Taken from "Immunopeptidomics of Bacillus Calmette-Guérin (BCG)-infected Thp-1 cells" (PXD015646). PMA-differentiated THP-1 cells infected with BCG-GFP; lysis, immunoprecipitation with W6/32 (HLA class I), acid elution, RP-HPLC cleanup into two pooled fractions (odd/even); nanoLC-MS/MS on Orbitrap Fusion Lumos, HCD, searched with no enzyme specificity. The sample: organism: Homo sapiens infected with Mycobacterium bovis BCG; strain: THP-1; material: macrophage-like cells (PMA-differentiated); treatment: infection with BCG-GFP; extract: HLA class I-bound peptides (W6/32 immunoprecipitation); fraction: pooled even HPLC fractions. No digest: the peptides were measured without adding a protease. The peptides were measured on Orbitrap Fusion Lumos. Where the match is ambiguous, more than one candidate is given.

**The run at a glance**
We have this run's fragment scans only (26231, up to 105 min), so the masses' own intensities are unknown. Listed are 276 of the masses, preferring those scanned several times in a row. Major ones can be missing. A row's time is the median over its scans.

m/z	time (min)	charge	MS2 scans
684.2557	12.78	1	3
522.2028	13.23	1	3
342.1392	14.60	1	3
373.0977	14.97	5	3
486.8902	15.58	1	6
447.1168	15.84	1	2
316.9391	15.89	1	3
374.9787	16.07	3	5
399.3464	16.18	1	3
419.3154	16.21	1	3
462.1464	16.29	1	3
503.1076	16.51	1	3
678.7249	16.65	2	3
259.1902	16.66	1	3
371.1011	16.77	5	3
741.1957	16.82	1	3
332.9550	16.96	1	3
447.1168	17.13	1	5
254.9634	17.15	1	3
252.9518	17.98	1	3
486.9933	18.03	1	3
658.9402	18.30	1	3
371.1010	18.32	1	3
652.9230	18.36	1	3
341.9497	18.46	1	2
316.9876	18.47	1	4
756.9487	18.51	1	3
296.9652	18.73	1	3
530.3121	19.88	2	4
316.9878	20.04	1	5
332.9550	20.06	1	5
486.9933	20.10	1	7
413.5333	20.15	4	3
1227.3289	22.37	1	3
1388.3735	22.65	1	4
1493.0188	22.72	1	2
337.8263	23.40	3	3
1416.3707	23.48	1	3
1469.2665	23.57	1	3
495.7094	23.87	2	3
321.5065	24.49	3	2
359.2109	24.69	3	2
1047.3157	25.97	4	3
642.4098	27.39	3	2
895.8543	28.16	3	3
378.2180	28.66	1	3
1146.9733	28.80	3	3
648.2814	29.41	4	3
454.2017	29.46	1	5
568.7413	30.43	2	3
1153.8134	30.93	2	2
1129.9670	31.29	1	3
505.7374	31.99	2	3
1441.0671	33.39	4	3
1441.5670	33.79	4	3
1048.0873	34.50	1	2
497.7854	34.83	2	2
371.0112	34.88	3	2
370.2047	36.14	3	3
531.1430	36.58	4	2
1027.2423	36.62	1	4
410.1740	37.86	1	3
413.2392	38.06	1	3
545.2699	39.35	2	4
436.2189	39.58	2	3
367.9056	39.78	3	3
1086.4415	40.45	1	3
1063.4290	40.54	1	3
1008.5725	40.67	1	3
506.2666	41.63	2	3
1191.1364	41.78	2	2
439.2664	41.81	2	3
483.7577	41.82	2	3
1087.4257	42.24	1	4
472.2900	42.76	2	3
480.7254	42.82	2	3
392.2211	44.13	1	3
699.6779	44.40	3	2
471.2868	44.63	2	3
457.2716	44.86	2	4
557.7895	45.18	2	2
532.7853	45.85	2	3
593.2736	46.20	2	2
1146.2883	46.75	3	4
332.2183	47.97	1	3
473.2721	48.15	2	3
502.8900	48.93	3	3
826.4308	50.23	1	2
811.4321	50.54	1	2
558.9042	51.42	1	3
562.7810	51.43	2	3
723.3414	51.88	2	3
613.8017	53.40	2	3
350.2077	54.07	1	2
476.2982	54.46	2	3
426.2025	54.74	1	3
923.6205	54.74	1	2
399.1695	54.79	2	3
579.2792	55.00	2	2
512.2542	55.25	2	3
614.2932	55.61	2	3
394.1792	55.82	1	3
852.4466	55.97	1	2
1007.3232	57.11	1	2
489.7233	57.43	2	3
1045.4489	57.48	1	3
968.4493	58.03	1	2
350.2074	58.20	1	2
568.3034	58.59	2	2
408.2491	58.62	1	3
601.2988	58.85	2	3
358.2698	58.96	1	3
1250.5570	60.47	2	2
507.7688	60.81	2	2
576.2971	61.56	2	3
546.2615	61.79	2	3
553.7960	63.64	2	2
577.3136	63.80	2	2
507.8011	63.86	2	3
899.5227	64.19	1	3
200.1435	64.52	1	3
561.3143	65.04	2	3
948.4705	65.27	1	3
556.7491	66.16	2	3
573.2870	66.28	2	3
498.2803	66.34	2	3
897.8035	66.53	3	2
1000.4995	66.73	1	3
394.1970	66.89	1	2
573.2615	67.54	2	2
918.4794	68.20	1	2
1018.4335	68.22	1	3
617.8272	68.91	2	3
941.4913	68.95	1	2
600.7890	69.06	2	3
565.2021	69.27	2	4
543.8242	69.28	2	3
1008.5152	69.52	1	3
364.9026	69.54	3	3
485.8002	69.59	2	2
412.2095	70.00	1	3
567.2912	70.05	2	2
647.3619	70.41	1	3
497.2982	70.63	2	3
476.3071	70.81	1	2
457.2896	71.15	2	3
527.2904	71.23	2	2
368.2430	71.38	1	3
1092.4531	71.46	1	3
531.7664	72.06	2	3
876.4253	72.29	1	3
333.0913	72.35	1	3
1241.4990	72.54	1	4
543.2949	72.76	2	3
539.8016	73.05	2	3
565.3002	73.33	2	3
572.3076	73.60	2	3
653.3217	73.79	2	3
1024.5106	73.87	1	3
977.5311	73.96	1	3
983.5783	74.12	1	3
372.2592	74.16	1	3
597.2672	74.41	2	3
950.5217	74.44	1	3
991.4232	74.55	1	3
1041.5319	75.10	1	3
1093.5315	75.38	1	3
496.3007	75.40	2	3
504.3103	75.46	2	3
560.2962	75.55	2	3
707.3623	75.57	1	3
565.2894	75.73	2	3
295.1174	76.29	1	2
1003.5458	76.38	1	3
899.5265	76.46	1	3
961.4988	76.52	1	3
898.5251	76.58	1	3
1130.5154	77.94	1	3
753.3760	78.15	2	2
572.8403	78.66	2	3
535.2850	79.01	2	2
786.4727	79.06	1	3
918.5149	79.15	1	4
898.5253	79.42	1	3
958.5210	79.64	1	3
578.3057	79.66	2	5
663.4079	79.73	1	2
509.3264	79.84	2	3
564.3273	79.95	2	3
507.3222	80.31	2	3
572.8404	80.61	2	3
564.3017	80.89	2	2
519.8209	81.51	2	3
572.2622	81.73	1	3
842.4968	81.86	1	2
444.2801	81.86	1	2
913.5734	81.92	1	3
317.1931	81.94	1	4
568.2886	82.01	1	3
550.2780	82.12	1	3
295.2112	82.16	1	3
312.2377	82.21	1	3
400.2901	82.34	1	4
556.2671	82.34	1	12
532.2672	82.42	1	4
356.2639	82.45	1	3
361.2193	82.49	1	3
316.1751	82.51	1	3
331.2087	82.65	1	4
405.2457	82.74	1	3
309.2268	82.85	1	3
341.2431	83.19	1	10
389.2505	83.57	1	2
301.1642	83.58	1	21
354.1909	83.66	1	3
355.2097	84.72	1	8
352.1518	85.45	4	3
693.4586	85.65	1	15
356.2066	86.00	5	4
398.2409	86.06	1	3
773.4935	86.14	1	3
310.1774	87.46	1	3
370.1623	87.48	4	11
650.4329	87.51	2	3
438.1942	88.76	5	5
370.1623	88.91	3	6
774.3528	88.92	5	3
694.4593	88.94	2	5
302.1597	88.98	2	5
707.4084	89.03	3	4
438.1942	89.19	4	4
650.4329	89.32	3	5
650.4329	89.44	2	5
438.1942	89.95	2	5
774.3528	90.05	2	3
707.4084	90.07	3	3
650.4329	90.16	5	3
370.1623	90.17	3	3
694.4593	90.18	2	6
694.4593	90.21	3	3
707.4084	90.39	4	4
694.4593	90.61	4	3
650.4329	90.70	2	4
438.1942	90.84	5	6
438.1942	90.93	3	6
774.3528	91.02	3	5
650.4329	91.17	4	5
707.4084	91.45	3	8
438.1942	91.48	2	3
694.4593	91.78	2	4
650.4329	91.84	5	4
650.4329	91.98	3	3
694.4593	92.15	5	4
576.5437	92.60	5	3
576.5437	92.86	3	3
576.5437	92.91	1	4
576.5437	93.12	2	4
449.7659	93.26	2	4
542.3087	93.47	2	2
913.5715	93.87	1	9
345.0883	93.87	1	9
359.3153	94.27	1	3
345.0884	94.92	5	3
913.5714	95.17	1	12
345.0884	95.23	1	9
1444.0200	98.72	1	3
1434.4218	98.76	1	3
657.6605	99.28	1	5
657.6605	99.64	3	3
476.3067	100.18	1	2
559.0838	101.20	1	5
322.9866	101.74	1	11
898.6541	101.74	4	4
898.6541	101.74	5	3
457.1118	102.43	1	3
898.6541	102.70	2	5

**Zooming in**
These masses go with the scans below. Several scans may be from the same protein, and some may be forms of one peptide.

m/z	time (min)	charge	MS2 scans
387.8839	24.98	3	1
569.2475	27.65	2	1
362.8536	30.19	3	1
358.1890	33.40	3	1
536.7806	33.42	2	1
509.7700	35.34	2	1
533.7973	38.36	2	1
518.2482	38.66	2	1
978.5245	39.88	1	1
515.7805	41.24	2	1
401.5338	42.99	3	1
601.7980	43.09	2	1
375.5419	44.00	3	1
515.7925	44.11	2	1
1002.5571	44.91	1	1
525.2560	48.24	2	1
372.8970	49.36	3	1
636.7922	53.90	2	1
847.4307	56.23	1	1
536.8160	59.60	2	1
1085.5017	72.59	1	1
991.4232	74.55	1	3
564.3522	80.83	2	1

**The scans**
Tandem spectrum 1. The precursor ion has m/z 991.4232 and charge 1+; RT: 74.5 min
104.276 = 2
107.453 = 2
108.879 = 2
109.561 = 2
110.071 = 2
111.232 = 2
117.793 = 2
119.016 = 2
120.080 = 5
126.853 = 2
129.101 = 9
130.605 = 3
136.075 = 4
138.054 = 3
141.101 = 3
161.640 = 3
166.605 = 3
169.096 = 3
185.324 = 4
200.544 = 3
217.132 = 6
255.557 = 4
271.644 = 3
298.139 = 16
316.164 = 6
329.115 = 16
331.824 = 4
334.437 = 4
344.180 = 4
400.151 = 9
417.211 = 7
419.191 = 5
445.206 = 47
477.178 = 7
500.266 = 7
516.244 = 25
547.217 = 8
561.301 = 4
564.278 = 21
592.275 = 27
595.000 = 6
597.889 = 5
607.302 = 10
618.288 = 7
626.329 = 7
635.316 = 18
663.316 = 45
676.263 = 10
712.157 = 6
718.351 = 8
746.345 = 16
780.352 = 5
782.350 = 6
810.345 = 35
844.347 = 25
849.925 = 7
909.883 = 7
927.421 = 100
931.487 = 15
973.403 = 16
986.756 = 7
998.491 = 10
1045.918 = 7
ID: FPAEFAM(ox)Y (confidence 0.99)
Source protein: Casein kinase I isoform alpha-like (CSNK1A1L, Q8N752, Homo sapiens) (or a close relative)
Ions assigned: 120.08 [imm(F)], 136.08 [imm(Y)], 217.13 [a2], 298.14 [internal-PAE], 316.16 [b3], 329.12 [y2], 400.15 [y3], 417.21 [a4], 419.19 [internal-AEFA], 445.21 [b4], 516.24 [internal-PAEFA], 547.22 [y4], 564.28 [a5], 592.28 [b5], 635.32 [a6], 663.32 [b6], 676.26 [y5], 746.35 [b7-CH4SO], 780.35 [y7-CH4SO], 782.35 [a7], 810.35 [b7], 844.35 [y7], 927.42 [precursor-CH4SO], 973.40 [precursor-H2O]

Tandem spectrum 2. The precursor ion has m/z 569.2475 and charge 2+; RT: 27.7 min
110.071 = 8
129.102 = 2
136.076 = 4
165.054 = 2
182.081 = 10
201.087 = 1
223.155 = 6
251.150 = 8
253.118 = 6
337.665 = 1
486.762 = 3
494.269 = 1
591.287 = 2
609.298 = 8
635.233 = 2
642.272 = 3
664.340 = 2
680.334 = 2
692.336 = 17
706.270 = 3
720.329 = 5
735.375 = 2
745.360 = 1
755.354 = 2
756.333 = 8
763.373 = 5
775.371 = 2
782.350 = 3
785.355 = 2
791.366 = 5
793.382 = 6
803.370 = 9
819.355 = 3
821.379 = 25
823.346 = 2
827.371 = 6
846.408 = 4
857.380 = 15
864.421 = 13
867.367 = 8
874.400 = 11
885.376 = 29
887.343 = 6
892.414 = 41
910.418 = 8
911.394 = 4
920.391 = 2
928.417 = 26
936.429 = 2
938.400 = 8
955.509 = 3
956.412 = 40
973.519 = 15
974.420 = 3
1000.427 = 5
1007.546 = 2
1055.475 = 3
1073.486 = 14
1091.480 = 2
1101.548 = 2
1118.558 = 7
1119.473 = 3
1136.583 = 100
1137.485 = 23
ID: HLKDDM(ox)EAY (confidence 0.99)
Source protein: TBC1 domain family member 2A (TBC1D2, Q9BYX2, Homo sapiens)
Ions assigned: 110.07 [imm(H)], 136.08 [imm(Y)], 182.08 [y1], 223.16 [a2], 251.15 [b2], 253.12 [y2], 494.27 [b4], 591.29 [b5-H2O], 609.30 [b5], 692.34 [b6-CH4SO], 756.33 [b6], 821.38 [b7-CH4SO], 823.35 [y7-CH4SO], 857.38 [a7], 867.37 [b7-H2O], 885.38 [b7], 887.34 [y7], 892.41 [b8-CH4SO], 928.42 [a8], 936.43 [y8-CH4SO], 938.40 [b8-H2O], 956.41 [b8], 1000.43 [y8], 1137.49 [precursor]

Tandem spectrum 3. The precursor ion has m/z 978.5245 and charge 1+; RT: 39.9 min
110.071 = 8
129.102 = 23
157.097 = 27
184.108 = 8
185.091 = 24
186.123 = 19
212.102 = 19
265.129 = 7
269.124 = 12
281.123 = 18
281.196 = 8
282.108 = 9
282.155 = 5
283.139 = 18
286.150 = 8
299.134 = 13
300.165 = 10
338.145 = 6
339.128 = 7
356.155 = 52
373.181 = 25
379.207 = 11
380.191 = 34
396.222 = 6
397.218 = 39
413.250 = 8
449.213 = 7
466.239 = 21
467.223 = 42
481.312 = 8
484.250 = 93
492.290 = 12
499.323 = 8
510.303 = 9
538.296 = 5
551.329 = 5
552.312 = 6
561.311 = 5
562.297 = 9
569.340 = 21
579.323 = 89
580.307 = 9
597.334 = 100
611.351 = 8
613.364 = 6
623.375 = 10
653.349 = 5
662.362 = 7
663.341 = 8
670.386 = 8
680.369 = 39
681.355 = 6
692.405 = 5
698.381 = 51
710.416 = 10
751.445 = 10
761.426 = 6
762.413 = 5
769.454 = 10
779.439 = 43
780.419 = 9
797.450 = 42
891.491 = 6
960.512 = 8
ID: SPNGKLTVY (confidence 0.99)
Source protein: Beta-arrestin-1 (ARRB1, P49407, Homo sapiens)
Ions assigned: 157.10 [a2], 184.11 [internal-PN-CO], 185.09 [b2], 186.12 [internal-GK], 212.10 [internal-PN], 269.12 [internal-PNG], 299.13 [b3], 300.17 [internal-NGK], 338.15 [b4-H2O], 339.13 [b4-NH3], 356.16 [b4], 397.22 [internal-PNGK], 413.25 [internal-NGKL], 466.24 [b5-H2O], 467.22 [b5-NH3], 484.25 [b5], 510.30 [internal-PNGKL], 569.34 [a6], 579.32 [b6-H2O], 580.31 [b6-NH3], 597.33 [b6], 611.35 [internal-PNGKLT], 623.38 [y5], 670.39 [a7], 680.37 [b7-H2O], 681.36 [b7-NH3], 698.38 [b7], 769.45 [a8], 779.44 [b8-H2O], 780.42 [b8-NH3], 797.45 [b8], 891.49 [y8], 960.51 [precursor-H2O]

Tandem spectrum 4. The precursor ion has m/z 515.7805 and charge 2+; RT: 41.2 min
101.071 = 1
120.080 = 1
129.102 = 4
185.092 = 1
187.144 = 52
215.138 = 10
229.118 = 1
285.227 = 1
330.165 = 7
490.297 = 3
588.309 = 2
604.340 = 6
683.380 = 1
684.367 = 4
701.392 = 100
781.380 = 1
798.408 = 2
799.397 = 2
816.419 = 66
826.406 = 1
ID: TIDPNTRTL (confidence 0.99)
Source protein: GTP-binding protein 4 (GTPBP4, Q9BZE4, Homo sapiens)
Ions assigned: 187.14 [a2], 215.14 [b2], 229.12 [internal-ID], 330.17 [b3], 490.30 [y4], 604.34 [y5], 683.38 [y6-H2O], 684.37 [y6-NH3], 701.39 [y6], 781.38 [b7-NH3], 798.41 [b7], 799.40 [y7-NH3], 816.42 [y7]

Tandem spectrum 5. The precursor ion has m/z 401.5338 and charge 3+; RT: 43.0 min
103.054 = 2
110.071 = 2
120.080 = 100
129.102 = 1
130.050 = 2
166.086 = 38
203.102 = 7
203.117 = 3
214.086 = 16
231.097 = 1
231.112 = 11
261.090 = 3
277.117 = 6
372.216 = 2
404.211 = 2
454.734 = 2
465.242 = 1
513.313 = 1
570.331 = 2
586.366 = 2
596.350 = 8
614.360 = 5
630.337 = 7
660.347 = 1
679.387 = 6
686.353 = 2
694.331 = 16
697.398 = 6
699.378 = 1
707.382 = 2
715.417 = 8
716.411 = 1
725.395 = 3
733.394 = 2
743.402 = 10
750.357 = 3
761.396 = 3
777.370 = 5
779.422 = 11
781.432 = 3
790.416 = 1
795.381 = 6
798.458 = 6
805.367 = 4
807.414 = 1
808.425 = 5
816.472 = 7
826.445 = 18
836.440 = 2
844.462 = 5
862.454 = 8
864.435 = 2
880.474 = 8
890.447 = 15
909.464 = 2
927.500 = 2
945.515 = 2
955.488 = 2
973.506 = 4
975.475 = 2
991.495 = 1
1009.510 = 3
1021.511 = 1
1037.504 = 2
ID: FM(ox)KRDLTEF (confidence 0.95)
Source protein: BSD domain-containing protein 1 (BSDC1, Q9NW68, Homo sapiens)
Ions assigned: 120.08 [imm(F)], 166.09 [y1], 203.10 [b3-H2O^2+], 231.10 [internal-TE], 231.11 [b2-CH4SO], 277.12 [y2-H2O], 404.21 [b6^2+], 454.73 [b7^2+], 513.31 [internal-KRDL], 630.34 [b5-CH4SO], 694.33 [b5], 779.42 [a6], 807.41 [b6], 844.46 [b7-CH4SO], 890.45 [b7-H2O], 973.51 [b8-CH4SO], 1009.51 [a8], 1037.50 [b8]

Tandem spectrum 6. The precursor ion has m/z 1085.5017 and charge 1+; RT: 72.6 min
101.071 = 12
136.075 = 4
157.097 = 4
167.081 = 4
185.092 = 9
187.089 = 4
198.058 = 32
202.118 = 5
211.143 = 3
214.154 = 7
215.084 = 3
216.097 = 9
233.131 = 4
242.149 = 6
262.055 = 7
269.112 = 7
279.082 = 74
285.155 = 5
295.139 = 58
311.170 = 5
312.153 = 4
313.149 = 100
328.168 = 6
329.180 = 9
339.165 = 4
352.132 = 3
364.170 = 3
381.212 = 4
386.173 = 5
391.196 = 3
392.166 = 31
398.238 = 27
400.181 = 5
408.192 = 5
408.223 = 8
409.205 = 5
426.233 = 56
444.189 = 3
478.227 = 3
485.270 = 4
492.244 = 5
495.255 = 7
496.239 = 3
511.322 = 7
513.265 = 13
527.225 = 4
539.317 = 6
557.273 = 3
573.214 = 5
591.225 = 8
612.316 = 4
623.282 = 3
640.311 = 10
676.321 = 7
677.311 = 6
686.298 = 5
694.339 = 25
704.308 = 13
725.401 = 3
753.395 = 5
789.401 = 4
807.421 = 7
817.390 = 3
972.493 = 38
ID: MM(ox)IPSQISY (confidence 0.80); alternatively M(ox)MIPSQISY (confidence 0.20)
Source protein: Eukaryotic translation initiation factor 4 gamma 1 (EIF4G1, Q04637, Homo sapiens)
Ions assigned under the best match: 101.07 [imm(Q)], 136.08 [imm(Y)], 215.08 [b2-CH4SO], 269.11 [y2], 279.08 [b2], 295.14 [internal-PSQ-H2O], 311.17 [internal-SQI-H2O], 313.15 [internal-PSQ], 328.17 [b3-CH4SO], 329.18 [internal-SQI], 364.17 [a3], 392.17 [b3], 426.23 [internal-IPSQ], 492.24 [y4-H2O], 513.27 [internal-PSQIS], 640.31 [b6-CH4SO], 676.32 [y6-H2O], 677.31 [y6-NH3], 686.30 [b6-H2O], 694.34 [y6], 704.31 [b6], 753.40 [b7-CH4SO], 789.40 [a7], 807.42 [y7], 817.39 [b7]

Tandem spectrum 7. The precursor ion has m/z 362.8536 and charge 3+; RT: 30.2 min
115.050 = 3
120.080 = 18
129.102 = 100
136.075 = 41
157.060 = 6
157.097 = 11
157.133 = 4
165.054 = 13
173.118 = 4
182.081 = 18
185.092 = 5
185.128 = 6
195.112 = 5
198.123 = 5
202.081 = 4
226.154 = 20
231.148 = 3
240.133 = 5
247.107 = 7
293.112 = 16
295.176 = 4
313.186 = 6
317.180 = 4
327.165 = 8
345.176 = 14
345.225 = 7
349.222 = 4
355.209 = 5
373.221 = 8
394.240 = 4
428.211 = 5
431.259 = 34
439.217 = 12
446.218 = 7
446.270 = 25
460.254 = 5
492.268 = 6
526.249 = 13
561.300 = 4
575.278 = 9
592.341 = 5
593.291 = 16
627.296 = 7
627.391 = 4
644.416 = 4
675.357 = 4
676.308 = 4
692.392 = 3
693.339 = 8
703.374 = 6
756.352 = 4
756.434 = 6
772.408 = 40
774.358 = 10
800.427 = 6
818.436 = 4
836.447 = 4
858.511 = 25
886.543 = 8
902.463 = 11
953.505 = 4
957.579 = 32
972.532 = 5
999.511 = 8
ID: SPKFTSKEY (confidence 0.99)
Source protein: Protocadherin Fat 1 (FAT1, Q14517, Homo sapiens)
Ions assigned: 120.08 [imm(F)], 136.08 [imm(Y)], 157.10 [b3^2+], 182.08 [y1], 185.09 [b2], 293.11 [y2-H2O], 295.18 [b3-H2O], 313.19 [b3], 317.18 [internal-TSK], 327.17 [internal-SKE-H2O], 345.18 [internal-SKE], 373.22 [internal-PKF], 439.22 [y3], 460.25 [b4], 526.25 [y4], 561.30 [b5], 627.30 [y5], 756.35 [y6-H2O], 774.36 [y6], 902.46 [y7], 999.51 [y8]

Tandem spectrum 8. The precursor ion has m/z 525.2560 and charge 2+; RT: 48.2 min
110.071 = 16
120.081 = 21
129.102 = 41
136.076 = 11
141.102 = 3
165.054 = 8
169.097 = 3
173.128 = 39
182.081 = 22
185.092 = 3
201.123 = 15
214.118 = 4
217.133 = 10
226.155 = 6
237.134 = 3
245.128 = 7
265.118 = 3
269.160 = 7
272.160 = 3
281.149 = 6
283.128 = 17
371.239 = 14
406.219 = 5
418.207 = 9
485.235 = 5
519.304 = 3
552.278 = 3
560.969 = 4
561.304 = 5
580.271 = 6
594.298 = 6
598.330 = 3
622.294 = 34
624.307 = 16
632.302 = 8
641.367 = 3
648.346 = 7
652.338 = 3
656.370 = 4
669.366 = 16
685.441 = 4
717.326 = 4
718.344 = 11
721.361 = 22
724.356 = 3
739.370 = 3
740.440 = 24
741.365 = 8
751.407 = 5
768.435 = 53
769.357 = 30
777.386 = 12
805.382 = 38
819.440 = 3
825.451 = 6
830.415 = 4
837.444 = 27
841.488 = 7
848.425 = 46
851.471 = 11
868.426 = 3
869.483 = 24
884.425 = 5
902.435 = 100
ID: FPSSNVHVY (confidence 0.99)
Source protein: DnaJ homolog subfamily B member 12 (DNAJB12, Q9NXW2, Homo sapiens)
Ions assigned: 110.07 [imm(H)], 120.08 [imm(F)], 136.08 [imm(Y)], 182.08 [y1], 217.13 [a2], 245.13 [b2], 281.15 [y2], 418.21 [y3], 485.24 [internal-PSSNV], 622.29 [internal-PSSNVH], 632.30 [b6], 718.34 [y6], 741.37 [a7], 769.36 [b7], 805.38 [y7], 868.43 [b8], 884.43 [y8-H2O], 902.44 [y8]
Probable second peptide in the scan: NVIRDAVTY, charge 2, m/z 525.78; its peaks: 214.12 [b2], 283.13 [y2], 598.33 [b5], 669.37 [b6], 724.36 [y6], 768.44 [b7], 837.44 [y7], 869.48 [b8]

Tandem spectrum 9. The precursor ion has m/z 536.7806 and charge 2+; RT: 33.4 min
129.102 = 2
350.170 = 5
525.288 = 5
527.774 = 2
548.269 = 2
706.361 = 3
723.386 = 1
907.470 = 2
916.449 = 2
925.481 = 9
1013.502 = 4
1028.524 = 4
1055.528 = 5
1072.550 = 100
ID: RPRDPTPSF (confidence 0.90)
Source protein: Ribosome biogenesis protein BOP1 (BOP1, Q14137, Homo sapiens)
Ions assigned: 350.17 [y3], 525.29 [b4], 527.77 [precursor-H2O^2+], 548.27 [y5], 706.36 [b6-NH3], 723.39 [b6], 907.47 [b8], 916.45 [y8], 1072.55 [precursor]

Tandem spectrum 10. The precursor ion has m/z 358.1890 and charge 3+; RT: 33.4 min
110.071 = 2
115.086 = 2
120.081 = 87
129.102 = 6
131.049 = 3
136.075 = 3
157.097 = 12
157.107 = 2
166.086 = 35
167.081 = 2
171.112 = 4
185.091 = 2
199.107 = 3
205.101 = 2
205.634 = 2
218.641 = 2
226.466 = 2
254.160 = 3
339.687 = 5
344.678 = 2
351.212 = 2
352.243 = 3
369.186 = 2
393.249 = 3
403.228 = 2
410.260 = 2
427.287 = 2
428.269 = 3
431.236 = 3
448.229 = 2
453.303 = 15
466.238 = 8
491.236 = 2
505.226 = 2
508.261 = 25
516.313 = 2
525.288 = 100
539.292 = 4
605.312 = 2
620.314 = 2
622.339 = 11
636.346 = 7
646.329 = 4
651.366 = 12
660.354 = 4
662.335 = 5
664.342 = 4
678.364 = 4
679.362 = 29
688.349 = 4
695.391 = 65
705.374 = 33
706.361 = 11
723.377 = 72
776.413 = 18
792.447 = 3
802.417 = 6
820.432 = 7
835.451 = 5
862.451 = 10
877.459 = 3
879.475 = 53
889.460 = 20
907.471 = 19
ID: RPRDPTPSF (confidence 0.99)
Source protein: Ribosome biogenesis protein BOP1 (BOP1, Q14137, Homo sapiens)
Ions assigned: 120.08 [imm(F)], 157.10 [internal-PS-CO], 166.09 [y1], 167.08 [internal-PS-H2O], 171.11 [internal-PT-CO], 185.09 [internal-PS], 199.11 [internal-PT], 205.63 [b3^2+], 254.16 [b2], 369.19 [internal-PRD], 410.26 [b3], 466.24 [internal-PRDP], 508.26 [b4-NH3], 525.29 [b4], 605.31 [b5-NH3], 622.34 [b5], 664.34 [internal-PRDPTP], 705.37 [b6-H2O], 706.36 [b6-NH3], 792.45 [a7], 820.43 [b7], 879.48 [a8], 889.46 [b8-H2O], 907.47 [b8]

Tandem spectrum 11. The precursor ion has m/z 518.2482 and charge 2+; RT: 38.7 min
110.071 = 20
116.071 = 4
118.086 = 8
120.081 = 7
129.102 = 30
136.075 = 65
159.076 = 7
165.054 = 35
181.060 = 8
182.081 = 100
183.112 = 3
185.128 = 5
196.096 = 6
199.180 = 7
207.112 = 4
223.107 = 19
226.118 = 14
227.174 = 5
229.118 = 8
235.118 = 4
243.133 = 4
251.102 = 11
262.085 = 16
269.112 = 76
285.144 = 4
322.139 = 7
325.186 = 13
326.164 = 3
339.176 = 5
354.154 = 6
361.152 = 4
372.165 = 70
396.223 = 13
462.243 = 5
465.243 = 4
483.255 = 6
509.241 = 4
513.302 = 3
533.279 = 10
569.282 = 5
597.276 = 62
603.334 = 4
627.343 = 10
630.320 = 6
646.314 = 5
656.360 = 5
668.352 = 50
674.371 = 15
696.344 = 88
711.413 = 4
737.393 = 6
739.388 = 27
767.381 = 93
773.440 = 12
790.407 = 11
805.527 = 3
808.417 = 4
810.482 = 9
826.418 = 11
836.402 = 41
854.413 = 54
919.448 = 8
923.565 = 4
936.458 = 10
ID: YAHPQVASY (confidence 0.99)
Source protein: Transmembrane protein 255A (TMEM255A, Q5JRV8, Homo sapiens)
Ions assigned: 110.07 [imm(H)], 136.08 [imm(Y)], 159.08 [internal-AS], 182.08 [y1], 207.11 [a2], 226.12 [internal-PQ], 235.12 [internal-HP], 251.10 [y2-H2O], 269.11 [y2], 322.14 [y3-H2O], 325.19 [internal-PQV], 354.15 [b3-H2O], 372.17 [b3], 396.22 [internal-PQVA], 462.24 [internal-HPQV], 483.26 [internal-PQVAS], 509.24 [precursor-H2O^2+], 569.28 [a5], 597.28 [b5], 646.31 [y6-H2O], 668.35 [a6], 696.34 [b6], 739.39 [a7], 767.38 [b7], 826.42 [a8], 836.40 [b8-H2O], 854.41 [b8]
Probable second peptide in the scan: ILVKHLTNV, charge 2, m/z 518.83; its peaks: 118.09 [y1], 227.17 [b2], 711.41 [y6], 805.53 [b7], 810.48 [y7], 923.57 [y8]

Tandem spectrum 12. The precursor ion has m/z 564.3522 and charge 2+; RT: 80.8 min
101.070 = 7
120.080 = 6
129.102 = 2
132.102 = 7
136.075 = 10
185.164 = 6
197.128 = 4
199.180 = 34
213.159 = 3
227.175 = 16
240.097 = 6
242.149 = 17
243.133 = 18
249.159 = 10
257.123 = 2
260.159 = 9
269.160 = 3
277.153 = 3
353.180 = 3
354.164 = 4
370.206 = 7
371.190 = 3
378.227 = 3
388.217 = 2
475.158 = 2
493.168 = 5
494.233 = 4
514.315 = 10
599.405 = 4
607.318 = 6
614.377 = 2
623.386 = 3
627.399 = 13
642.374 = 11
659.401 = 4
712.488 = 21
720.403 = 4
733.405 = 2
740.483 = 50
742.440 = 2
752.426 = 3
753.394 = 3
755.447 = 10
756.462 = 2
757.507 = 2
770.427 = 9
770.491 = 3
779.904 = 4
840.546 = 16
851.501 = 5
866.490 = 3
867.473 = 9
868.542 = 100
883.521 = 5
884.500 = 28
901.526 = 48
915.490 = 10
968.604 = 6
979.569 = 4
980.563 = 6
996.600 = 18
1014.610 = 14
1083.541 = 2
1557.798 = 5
ID: LLMRLLQQL (confidence 0.99)
Source protein: Solute carrier family 2, facilitated glucose transporter member 6 (SLC2A6, Q9UGQ3, Homo sapiens)
Ions assigned: 101.07 [imm(Q)], 132.10 [y1], 199.18 [a2], 227.18 [b2], 242.15 [y2-H2O], 243.13 [y2-NH3], 257.12 [internal-QQ], 260.16 [y2], 370.21 [y3-H2O], 371.19 [y3-NH3], 388.22 [y3], 514.32 [b4], 599.41 [a5], 627.40 [b5], 712.49 [a6], 740.48 [b6], 770.49 [y6], 840.55 [a7], 868.54 [b7], 884.50 [y7-NH3], 901.53 [y7], 968.60 [a8], 979.57 [b8-NH3], 996.60 [b8], 1014.61 [y8]

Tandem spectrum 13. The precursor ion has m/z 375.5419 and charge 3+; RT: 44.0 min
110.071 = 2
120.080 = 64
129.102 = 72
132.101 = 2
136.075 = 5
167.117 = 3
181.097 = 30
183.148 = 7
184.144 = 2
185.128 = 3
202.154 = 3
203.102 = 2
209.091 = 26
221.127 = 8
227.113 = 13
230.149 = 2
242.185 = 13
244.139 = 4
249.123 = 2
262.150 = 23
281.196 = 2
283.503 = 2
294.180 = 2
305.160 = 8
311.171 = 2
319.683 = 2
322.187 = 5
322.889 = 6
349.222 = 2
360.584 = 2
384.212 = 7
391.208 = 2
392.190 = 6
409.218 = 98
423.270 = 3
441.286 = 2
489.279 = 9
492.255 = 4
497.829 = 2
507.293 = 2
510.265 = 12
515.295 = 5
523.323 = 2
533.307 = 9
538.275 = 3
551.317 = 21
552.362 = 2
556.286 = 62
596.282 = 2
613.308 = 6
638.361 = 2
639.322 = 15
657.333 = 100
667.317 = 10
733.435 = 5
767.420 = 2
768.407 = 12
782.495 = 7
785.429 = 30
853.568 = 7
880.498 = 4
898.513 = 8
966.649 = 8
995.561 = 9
ID: EPIKTFSRF (confidence 0.99)
Source protein: U3 small nucleolar RNA-associated protein 15 homolog (UTP15, Q8TED0, Homo sapiens)
Ions assigned: 120.08 [imm(F)], 202.15 [internal-KT-CO], 209.09 [b2-H2O], 221.13 [internal-TF-CO], 230.15 [internal-KT], 242.19 [internal-IK], 244.14 [internal-SR], 249.12 [internal-TF], 305.16 [y2-NH3], 322.19 [y2], 384.21 [y6-H2O^2+], 391.21 [y3-H2O], 392.19 [y3-NH3], 409.22 [y3], 489.28 [y8-H2O^2+], 492.26 [internal-TFSR], 538.28 [y4-H2O], 551.32 [b5-H2O], 556.29 [y4], 639.32 [y5-H2O], 657.33 [y5], 767.42 [y6-H2O], 768.41 [y6-NH3], 785.43 [y6], 880.50 [y7-H2O], 898.51 [y7], 995.56 [y8]

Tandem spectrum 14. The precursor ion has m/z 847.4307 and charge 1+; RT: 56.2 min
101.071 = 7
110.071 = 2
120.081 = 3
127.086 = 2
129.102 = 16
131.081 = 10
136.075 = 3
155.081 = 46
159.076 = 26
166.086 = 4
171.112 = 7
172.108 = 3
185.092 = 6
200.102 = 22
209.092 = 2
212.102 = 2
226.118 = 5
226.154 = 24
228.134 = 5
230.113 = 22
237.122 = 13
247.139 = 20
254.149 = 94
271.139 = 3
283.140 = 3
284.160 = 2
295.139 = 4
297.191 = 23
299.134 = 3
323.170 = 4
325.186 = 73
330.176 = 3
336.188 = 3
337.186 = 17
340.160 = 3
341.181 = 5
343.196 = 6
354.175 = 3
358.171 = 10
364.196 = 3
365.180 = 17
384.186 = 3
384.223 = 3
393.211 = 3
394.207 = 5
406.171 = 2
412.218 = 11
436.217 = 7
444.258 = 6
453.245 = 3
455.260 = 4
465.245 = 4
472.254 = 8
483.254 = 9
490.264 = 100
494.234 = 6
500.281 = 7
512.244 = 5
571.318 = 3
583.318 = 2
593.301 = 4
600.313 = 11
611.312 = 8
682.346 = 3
ID: SAAQPGVAF (confidence 0.99)
Source protein: Leucine-rich repeat protein SHOC-2 (SHOC2, Q9UQ13, Homo sapiens)
Ions assigned: 101.07 [imm(Q)], 120.08 [imm(F)], 131.08 [a2], 159.08 [b2], 166.09 [y1], 228.13 [internal-GVA], 230.11 [b3], 237.12 [y2], 254.15 [internal-PGV], 271.14 [internal-AAQ], 283.14 [internal-QPG], 325.19 [internal-PGVA], 330.18 [a4], 336.19 [y3], 340.16 [b4-H2O], 354.18 [internal-AQPG], 358.17 [b4], 393.21 [y4], 490.26 [y5], 494.23 [b6-H2O], 512.24 [b6], 583.32 [a7], 593.30 [b7-H2O], 611.31 [b7], 682.35 [b8]

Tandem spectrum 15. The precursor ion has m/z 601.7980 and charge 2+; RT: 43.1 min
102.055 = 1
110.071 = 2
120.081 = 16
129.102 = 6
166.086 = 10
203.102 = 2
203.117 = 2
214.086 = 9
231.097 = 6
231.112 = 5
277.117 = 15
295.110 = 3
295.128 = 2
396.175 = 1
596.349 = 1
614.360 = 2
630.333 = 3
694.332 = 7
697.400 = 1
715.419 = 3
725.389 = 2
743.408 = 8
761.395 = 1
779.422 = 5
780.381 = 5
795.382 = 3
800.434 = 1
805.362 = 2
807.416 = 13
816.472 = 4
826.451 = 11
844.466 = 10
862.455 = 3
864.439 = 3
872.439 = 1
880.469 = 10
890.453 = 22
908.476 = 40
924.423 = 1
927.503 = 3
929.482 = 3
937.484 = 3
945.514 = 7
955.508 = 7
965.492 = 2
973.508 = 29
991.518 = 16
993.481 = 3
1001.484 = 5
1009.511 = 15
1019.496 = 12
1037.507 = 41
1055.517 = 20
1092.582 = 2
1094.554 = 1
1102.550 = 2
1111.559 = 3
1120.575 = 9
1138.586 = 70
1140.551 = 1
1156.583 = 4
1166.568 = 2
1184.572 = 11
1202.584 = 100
The same neutral mass as scan 5, in a different charge state and at about the same time. The peaks in common include that scan's b5, b6, b8 and y1.
ID: FM(ox)KRDLTEF (confidence 0.99)
Source protein: BSD domain-containing protein 1 (BSDC1, Q9NW68, Homo sapiens)
Ions assigned: 102.06 [imm(E)], 120.08 [imm(F)], 166.09 [y1], 231.11 [b2-CH4SO], 277.12 [y2-H2O], 295.11 [b2], 295.13 [y2], 396.18 [y3], 630.33 [b5-CH4SO], 694.33 [b5], 779.42 [a6], 780.38 [y6], 807.42 [b6], 844.47 [b7-CH4SO], 890.45 [b7-H2O], 973.51 [b8-CH4SO], 991.52 [y8-CH4SO], 1009.51 [a8], 1019.50 [b8-H2O], 1037.51 [b8], 1055.52 [y8], 1202.58 [precursor]

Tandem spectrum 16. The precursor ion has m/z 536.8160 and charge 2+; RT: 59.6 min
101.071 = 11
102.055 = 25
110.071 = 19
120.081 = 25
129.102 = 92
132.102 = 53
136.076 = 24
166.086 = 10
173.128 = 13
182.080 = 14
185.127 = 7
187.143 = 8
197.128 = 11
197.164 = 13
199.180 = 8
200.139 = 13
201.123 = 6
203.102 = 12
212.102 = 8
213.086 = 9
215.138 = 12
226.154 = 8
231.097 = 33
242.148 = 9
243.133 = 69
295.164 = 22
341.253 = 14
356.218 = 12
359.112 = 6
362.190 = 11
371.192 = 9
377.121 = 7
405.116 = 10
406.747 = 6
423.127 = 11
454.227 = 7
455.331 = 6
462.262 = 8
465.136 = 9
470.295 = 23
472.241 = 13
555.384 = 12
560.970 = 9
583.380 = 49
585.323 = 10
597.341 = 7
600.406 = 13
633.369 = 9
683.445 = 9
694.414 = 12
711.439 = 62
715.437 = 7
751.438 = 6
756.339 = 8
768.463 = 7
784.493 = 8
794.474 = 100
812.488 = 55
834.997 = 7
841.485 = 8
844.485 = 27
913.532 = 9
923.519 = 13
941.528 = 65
ID: KVLELQTEL (confidence 0.90)
Source protein: Protein bicaudal D homolog 2 (BICD2, Q8TD16, Homo sapiens)
Ions assigned: 101.07 [imm(Q)], 102.06 [imm(E)], 132.10 [y1], 203.10 [internal-TE-CO], 213.09 [internal-TE-H2O], 231.10 [internal-TE], 242.15 [internal-LQ], 243.13 [y2-H2O], 341.25 [b3], 356.22 [b6^2+], 362.19 [y3], 371.19 [internal-ELQ], 406.75 [b7^2+], 462.26 [b8-H2O^2+], 470.30 [b4], 472.24 [y4-H2O], 555.38 [a5], 583.38 [b5], 585.32 [y5-H2O], 683.45 [a6], 694.41 [b6-NH3], 711.44 [b6], 784.49 [a7], 794.47 [b7-H2O], 812.49 [b7], 913.53 [a8], 923.52 [b8-H2O], 941.53 [b8]

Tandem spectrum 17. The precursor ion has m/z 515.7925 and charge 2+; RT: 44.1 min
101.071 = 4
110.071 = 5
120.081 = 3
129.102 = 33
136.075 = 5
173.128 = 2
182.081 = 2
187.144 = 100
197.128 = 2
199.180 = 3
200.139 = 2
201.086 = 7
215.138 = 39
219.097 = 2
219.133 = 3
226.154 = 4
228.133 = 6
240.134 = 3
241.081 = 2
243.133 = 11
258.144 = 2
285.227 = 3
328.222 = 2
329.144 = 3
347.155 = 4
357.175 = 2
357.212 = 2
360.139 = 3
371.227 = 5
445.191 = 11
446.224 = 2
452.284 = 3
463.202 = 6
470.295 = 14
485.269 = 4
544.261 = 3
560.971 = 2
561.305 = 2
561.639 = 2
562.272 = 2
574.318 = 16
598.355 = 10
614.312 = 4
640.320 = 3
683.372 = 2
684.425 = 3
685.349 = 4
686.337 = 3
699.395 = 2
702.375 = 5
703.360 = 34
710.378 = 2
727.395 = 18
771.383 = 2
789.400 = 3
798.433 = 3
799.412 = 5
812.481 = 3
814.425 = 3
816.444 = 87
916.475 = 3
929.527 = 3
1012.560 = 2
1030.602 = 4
ID: TLIEKVQEA (confidence 0.99)
Source protein: Histone-lysine N-methyltransferase 2B (KMT2B, Q9UMN6, Homo sapiens)
Ions assigned: 101.07 [imm(Q)], 187.14 [a2], 197.13 [b2-H2O], 200.14 [internal-VQ-CO], 201.09 [y2-H2O], 215.14 [b2], 219.10 [y2], 228.13 [internal-VQ], 240.13 [internal-EK-H2O], 243.13 [internal-IE], 258.14 [internal-EK], 328.22 [b3], 329.14 [y3-H2O], 347.16 [y3], 357.18 [internal-VQE], 357.21 [internal-EKV], 371.23 [internal-IEK], 446.22 [y4], 470.30 [internal-IEKV], 485.27 [internal-EKVQ], 574.32 [y5], 684.43 [b6], 685.35 [y6-H2O], 686.34 [y6-NH3], 703.36 [y6], 798.43 [y7-H2O], 799.41 [y7-NH3], 812.48 [b7], 816.44 [y7], 929.53 [y8]

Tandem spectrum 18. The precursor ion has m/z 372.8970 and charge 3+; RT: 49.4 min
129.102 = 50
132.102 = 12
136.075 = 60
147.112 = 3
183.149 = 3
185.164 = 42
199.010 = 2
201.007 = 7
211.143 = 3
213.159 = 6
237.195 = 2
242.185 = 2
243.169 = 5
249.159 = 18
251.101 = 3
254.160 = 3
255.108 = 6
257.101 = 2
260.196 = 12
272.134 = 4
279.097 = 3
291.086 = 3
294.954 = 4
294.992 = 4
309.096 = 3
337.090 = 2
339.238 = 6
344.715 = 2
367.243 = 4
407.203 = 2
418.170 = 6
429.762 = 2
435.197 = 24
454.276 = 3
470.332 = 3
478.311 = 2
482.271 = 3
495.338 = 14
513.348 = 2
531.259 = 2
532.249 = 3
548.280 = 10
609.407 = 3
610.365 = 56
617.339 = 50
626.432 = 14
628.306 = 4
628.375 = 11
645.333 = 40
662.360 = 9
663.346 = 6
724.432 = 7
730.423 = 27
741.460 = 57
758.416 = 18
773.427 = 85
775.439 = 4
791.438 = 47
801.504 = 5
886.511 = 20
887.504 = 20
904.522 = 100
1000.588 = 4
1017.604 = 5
ID: VLYDRPLKI (confidence 0.99)
Source protein: RNA-binding protein 15 (RBM15, Q96T37, Homo sapiens)
Ions assigned: 132.10 [y1], 136.08 [imm(Y)], 185.16 [a2], 213.16 [b2], 242.19 [y2-H2O], 243.17 [y2-NH3], 260.20 [y2], 339.24 [internal-PLK], 367.24 [internal-RPL], 435.20 [internal-YDR], 470.33 [y4], 482.27 [internal-DRPL], 495.34 [internal-RPLK], 532.25 [internal-YDRP], 548.28 [internal-LYDR], 609.41 [y5-NH3], 626.43 [y5], 724.43 [y6-NH3], 741.46 [y6], 886.51 [y7-H2O], 904.52 [y7], 1000.59 [y8-NH3], 1017.60 [y8]

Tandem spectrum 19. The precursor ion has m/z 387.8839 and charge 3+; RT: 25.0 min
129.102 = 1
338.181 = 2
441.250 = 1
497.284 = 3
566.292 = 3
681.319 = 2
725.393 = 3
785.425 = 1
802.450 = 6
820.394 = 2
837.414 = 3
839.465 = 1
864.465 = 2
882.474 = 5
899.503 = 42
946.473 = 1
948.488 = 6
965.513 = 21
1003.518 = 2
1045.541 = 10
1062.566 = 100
ID: VPKRDVERY (confidence 0.99)
Source protein: DNA-directed RNA polymerase III subunit RPC7-like (POLR3GL, Q9BT43, Homo sapiens)
Ions assigned: 338.18 [y2], 497.28 [internal-PKRD], 566.29 [y4], 681.32 [y5], 725.39 [internal-PKRDVE], 820.39 [y6-NH3], 837.41 [y6], 948.49 [y7-NH3], 965.51 [y7], 1045.54 [y8-NH3], 1062.57 [y8]

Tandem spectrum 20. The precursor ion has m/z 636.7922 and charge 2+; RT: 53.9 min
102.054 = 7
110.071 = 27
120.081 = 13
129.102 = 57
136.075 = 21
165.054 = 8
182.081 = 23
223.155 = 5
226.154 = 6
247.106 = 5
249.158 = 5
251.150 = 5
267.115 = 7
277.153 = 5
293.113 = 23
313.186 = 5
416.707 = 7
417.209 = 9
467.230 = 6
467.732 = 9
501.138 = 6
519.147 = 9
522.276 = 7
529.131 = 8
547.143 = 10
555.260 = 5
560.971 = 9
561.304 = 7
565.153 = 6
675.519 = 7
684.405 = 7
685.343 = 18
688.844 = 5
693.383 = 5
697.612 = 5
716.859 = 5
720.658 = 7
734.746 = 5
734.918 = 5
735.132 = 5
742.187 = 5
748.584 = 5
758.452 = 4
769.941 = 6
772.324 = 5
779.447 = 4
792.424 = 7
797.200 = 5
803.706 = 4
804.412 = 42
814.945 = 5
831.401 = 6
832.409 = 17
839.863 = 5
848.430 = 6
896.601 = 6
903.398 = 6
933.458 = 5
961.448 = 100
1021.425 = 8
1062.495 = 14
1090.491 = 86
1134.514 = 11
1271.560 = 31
ID: no reliable match
Some peaks fit a peptide that may have been co-isolated: HLRDYFEEY, charge 2, m/z 636.29; its peaks: 182.08 [y1], 251.15 [b2], 522.28 [b4], 685.34 [b5], 832.41 [b6], 961.45 [b7], 1021.43 [y7], 1090.49 [b8], 1134.51 [y8]

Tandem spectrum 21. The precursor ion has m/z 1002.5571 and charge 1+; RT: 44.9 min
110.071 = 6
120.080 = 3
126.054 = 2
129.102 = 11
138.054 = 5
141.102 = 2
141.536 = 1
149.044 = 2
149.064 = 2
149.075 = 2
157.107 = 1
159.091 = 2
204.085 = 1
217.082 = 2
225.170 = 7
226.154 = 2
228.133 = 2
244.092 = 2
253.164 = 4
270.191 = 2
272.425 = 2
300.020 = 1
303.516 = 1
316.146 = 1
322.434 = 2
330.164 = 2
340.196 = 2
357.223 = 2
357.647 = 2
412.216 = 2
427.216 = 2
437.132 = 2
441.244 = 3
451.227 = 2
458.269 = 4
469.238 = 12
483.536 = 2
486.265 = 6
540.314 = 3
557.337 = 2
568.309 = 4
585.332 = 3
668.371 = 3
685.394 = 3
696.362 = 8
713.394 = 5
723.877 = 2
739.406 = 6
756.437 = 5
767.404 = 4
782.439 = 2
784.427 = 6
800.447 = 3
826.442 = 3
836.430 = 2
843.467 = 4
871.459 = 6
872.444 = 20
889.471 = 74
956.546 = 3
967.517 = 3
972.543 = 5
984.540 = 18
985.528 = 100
ID: no peptide assigned

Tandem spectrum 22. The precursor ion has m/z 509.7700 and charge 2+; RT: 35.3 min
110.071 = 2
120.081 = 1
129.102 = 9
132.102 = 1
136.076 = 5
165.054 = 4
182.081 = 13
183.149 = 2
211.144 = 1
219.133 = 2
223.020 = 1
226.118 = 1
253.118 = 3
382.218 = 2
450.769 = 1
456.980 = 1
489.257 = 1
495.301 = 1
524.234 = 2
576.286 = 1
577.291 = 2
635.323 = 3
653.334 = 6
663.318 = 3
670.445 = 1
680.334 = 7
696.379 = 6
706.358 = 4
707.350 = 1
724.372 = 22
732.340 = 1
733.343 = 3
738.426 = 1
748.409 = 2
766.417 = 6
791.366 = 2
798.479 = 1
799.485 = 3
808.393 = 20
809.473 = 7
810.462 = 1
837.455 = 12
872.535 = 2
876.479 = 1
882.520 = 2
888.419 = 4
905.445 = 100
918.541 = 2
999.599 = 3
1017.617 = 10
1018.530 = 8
ID: LPQRPSSAY (confidence 0.99)
Source protein: Protein TANC2 (TANC2, Q9HCD6, Homo sapiens)
Ions assigned: 136.08 [imm(Y)], 182.08 [y1], 183.15 [a2], 211.14 [b2], 226.12 [internal-PQ], 253.12 [y2], 382.22 [internal-PQR], 495.30 [b4], 524.23 [y5], 653.33 [internal-PQRPSS], 680.33 [y6], 738.43 [a7], 748.41 [b7-H2O], 766.42 [b7], 791.37 [y7-NH3], 808.39 [y7], 837.46 [b8], 888.42 [y8-NH3], 905.45 [y8], 1018.53 [precursor]

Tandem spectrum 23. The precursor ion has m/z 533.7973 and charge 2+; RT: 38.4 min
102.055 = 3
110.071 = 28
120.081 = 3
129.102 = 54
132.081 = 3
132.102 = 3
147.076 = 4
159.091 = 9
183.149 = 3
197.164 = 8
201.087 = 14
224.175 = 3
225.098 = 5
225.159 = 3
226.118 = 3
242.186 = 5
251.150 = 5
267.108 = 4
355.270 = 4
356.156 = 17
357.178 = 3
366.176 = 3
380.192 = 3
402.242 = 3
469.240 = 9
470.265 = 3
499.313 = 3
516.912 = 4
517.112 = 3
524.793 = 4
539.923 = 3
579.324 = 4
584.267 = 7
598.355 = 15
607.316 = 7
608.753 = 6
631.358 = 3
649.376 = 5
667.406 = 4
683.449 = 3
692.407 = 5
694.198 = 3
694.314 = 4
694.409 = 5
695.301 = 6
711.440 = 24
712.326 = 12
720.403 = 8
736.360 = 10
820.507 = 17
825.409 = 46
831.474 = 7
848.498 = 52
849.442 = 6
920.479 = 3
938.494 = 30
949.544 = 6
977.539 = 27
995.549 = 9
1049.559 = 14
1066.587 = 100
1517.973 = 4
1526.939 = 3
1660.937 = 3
ID: KLLQDLHEA (confidence 0.99)
Source protein: Bromodomain-containing protein 9 (BRD9, Q9H8M2, Homo sapiens)
Ions assigned: 102.06 [imm(E)], 110.07 [imm(H)], 201.09 [y2-H2O], 224.18 [b2-H2O], 225.16 [b2-NH3], 226.12 [y4-H2O^2+], 242.19 [b2], 251.15 [internal-LH], 267.11 [internal-HE], 355.27 [b3], 356.16 [y3], 357.18 [internal-LQD], 366.18 [internal-DLH], 380.19 [internal-LHE], 469.24 [y4], 524.79 [precursor-H2O^2+], 584.27 [y5], 598.36 [b5], 683.45 [a6], 694.31 [y6-H2O], 694.41 [b6-NH3], 695.30 [y6-NH3], 711.44 [b6], 712.33 [y6], 820.51 [a7], 825.41 [y7], 831.47 [b7-NH3], 848.50 [b7], 920.48 [y8-H2O], 938.49 [y8], 949.54 [a8], 977.54 [b8], 1066.59 [precursor]

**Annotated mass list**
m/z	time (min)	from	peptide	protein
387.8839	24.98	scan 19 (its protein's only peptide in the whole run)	VPKRDVERY	POLR3GL (rests on one peptide)
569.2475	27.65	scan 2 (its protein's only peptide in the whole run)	HLKDDM(ox)EAY	TBC1D2 (rests on one peptide)
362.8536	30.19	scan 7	SPKFTSKEY	FAT1
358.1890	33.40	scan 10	RPRDPTPSF	BOP1
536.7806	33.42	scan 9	RPRDPTPSF	BOP1
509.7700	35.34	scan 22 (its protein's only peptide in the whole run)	LPQRPSSAY	TANC2 (rests on one peptide)
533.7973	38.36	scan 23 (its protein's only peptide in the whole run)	KLLQDLHEA	BRD9 (rests on one peptide)
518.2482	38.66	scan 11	YAHPQVASY	TMEM255A
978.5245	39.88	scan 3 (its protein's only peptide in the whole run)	SPNGKLTVY	ARRB1 (rests on one peptide)
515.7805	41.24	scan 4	TIDPNTRTL	GTPBP4
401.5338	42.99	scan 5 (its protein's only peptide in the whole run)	FM(ox)KRDLTEF	BSDC1 (rests on one peptide)
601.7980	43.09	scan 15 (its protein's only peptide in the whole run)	FM(ox)KRDLTEF	BSDC1 (rests on one peptide)
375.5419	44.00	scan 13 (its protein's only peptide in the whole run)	EPIKTFSRF	UTP15 (rests on one peptide)
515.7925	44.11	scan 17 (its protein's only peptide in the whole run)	TLIEKVQEA	KMT2B (rests on one peptide)
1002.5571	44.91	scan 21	not assigned	-
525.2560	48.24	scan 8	FPSSNVHVY	DNAJB12
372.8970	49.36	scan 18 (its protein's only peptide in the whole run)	VLYDRPLKI	RBM15 (rests on one peptide)
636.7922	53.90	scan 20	not assigned	-
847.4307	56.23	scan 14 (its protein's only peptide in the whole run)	SAAQPGVAF	SHOC2 (rests on one peptide)
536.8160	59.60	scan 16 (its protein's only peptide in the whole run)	KVLELQTEL	BICD2 (rests on one peptide)
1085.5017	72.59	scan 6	MM(ox)IPSQISY (site uncertain)	EIF4G1
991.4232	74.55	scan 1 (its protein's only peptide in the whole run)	FPAEFAM(ox)Y	CSNK1A1L (or a close relative) (rests on one peptide)
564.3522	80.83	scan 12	LLMRLLQQL	SLC2A6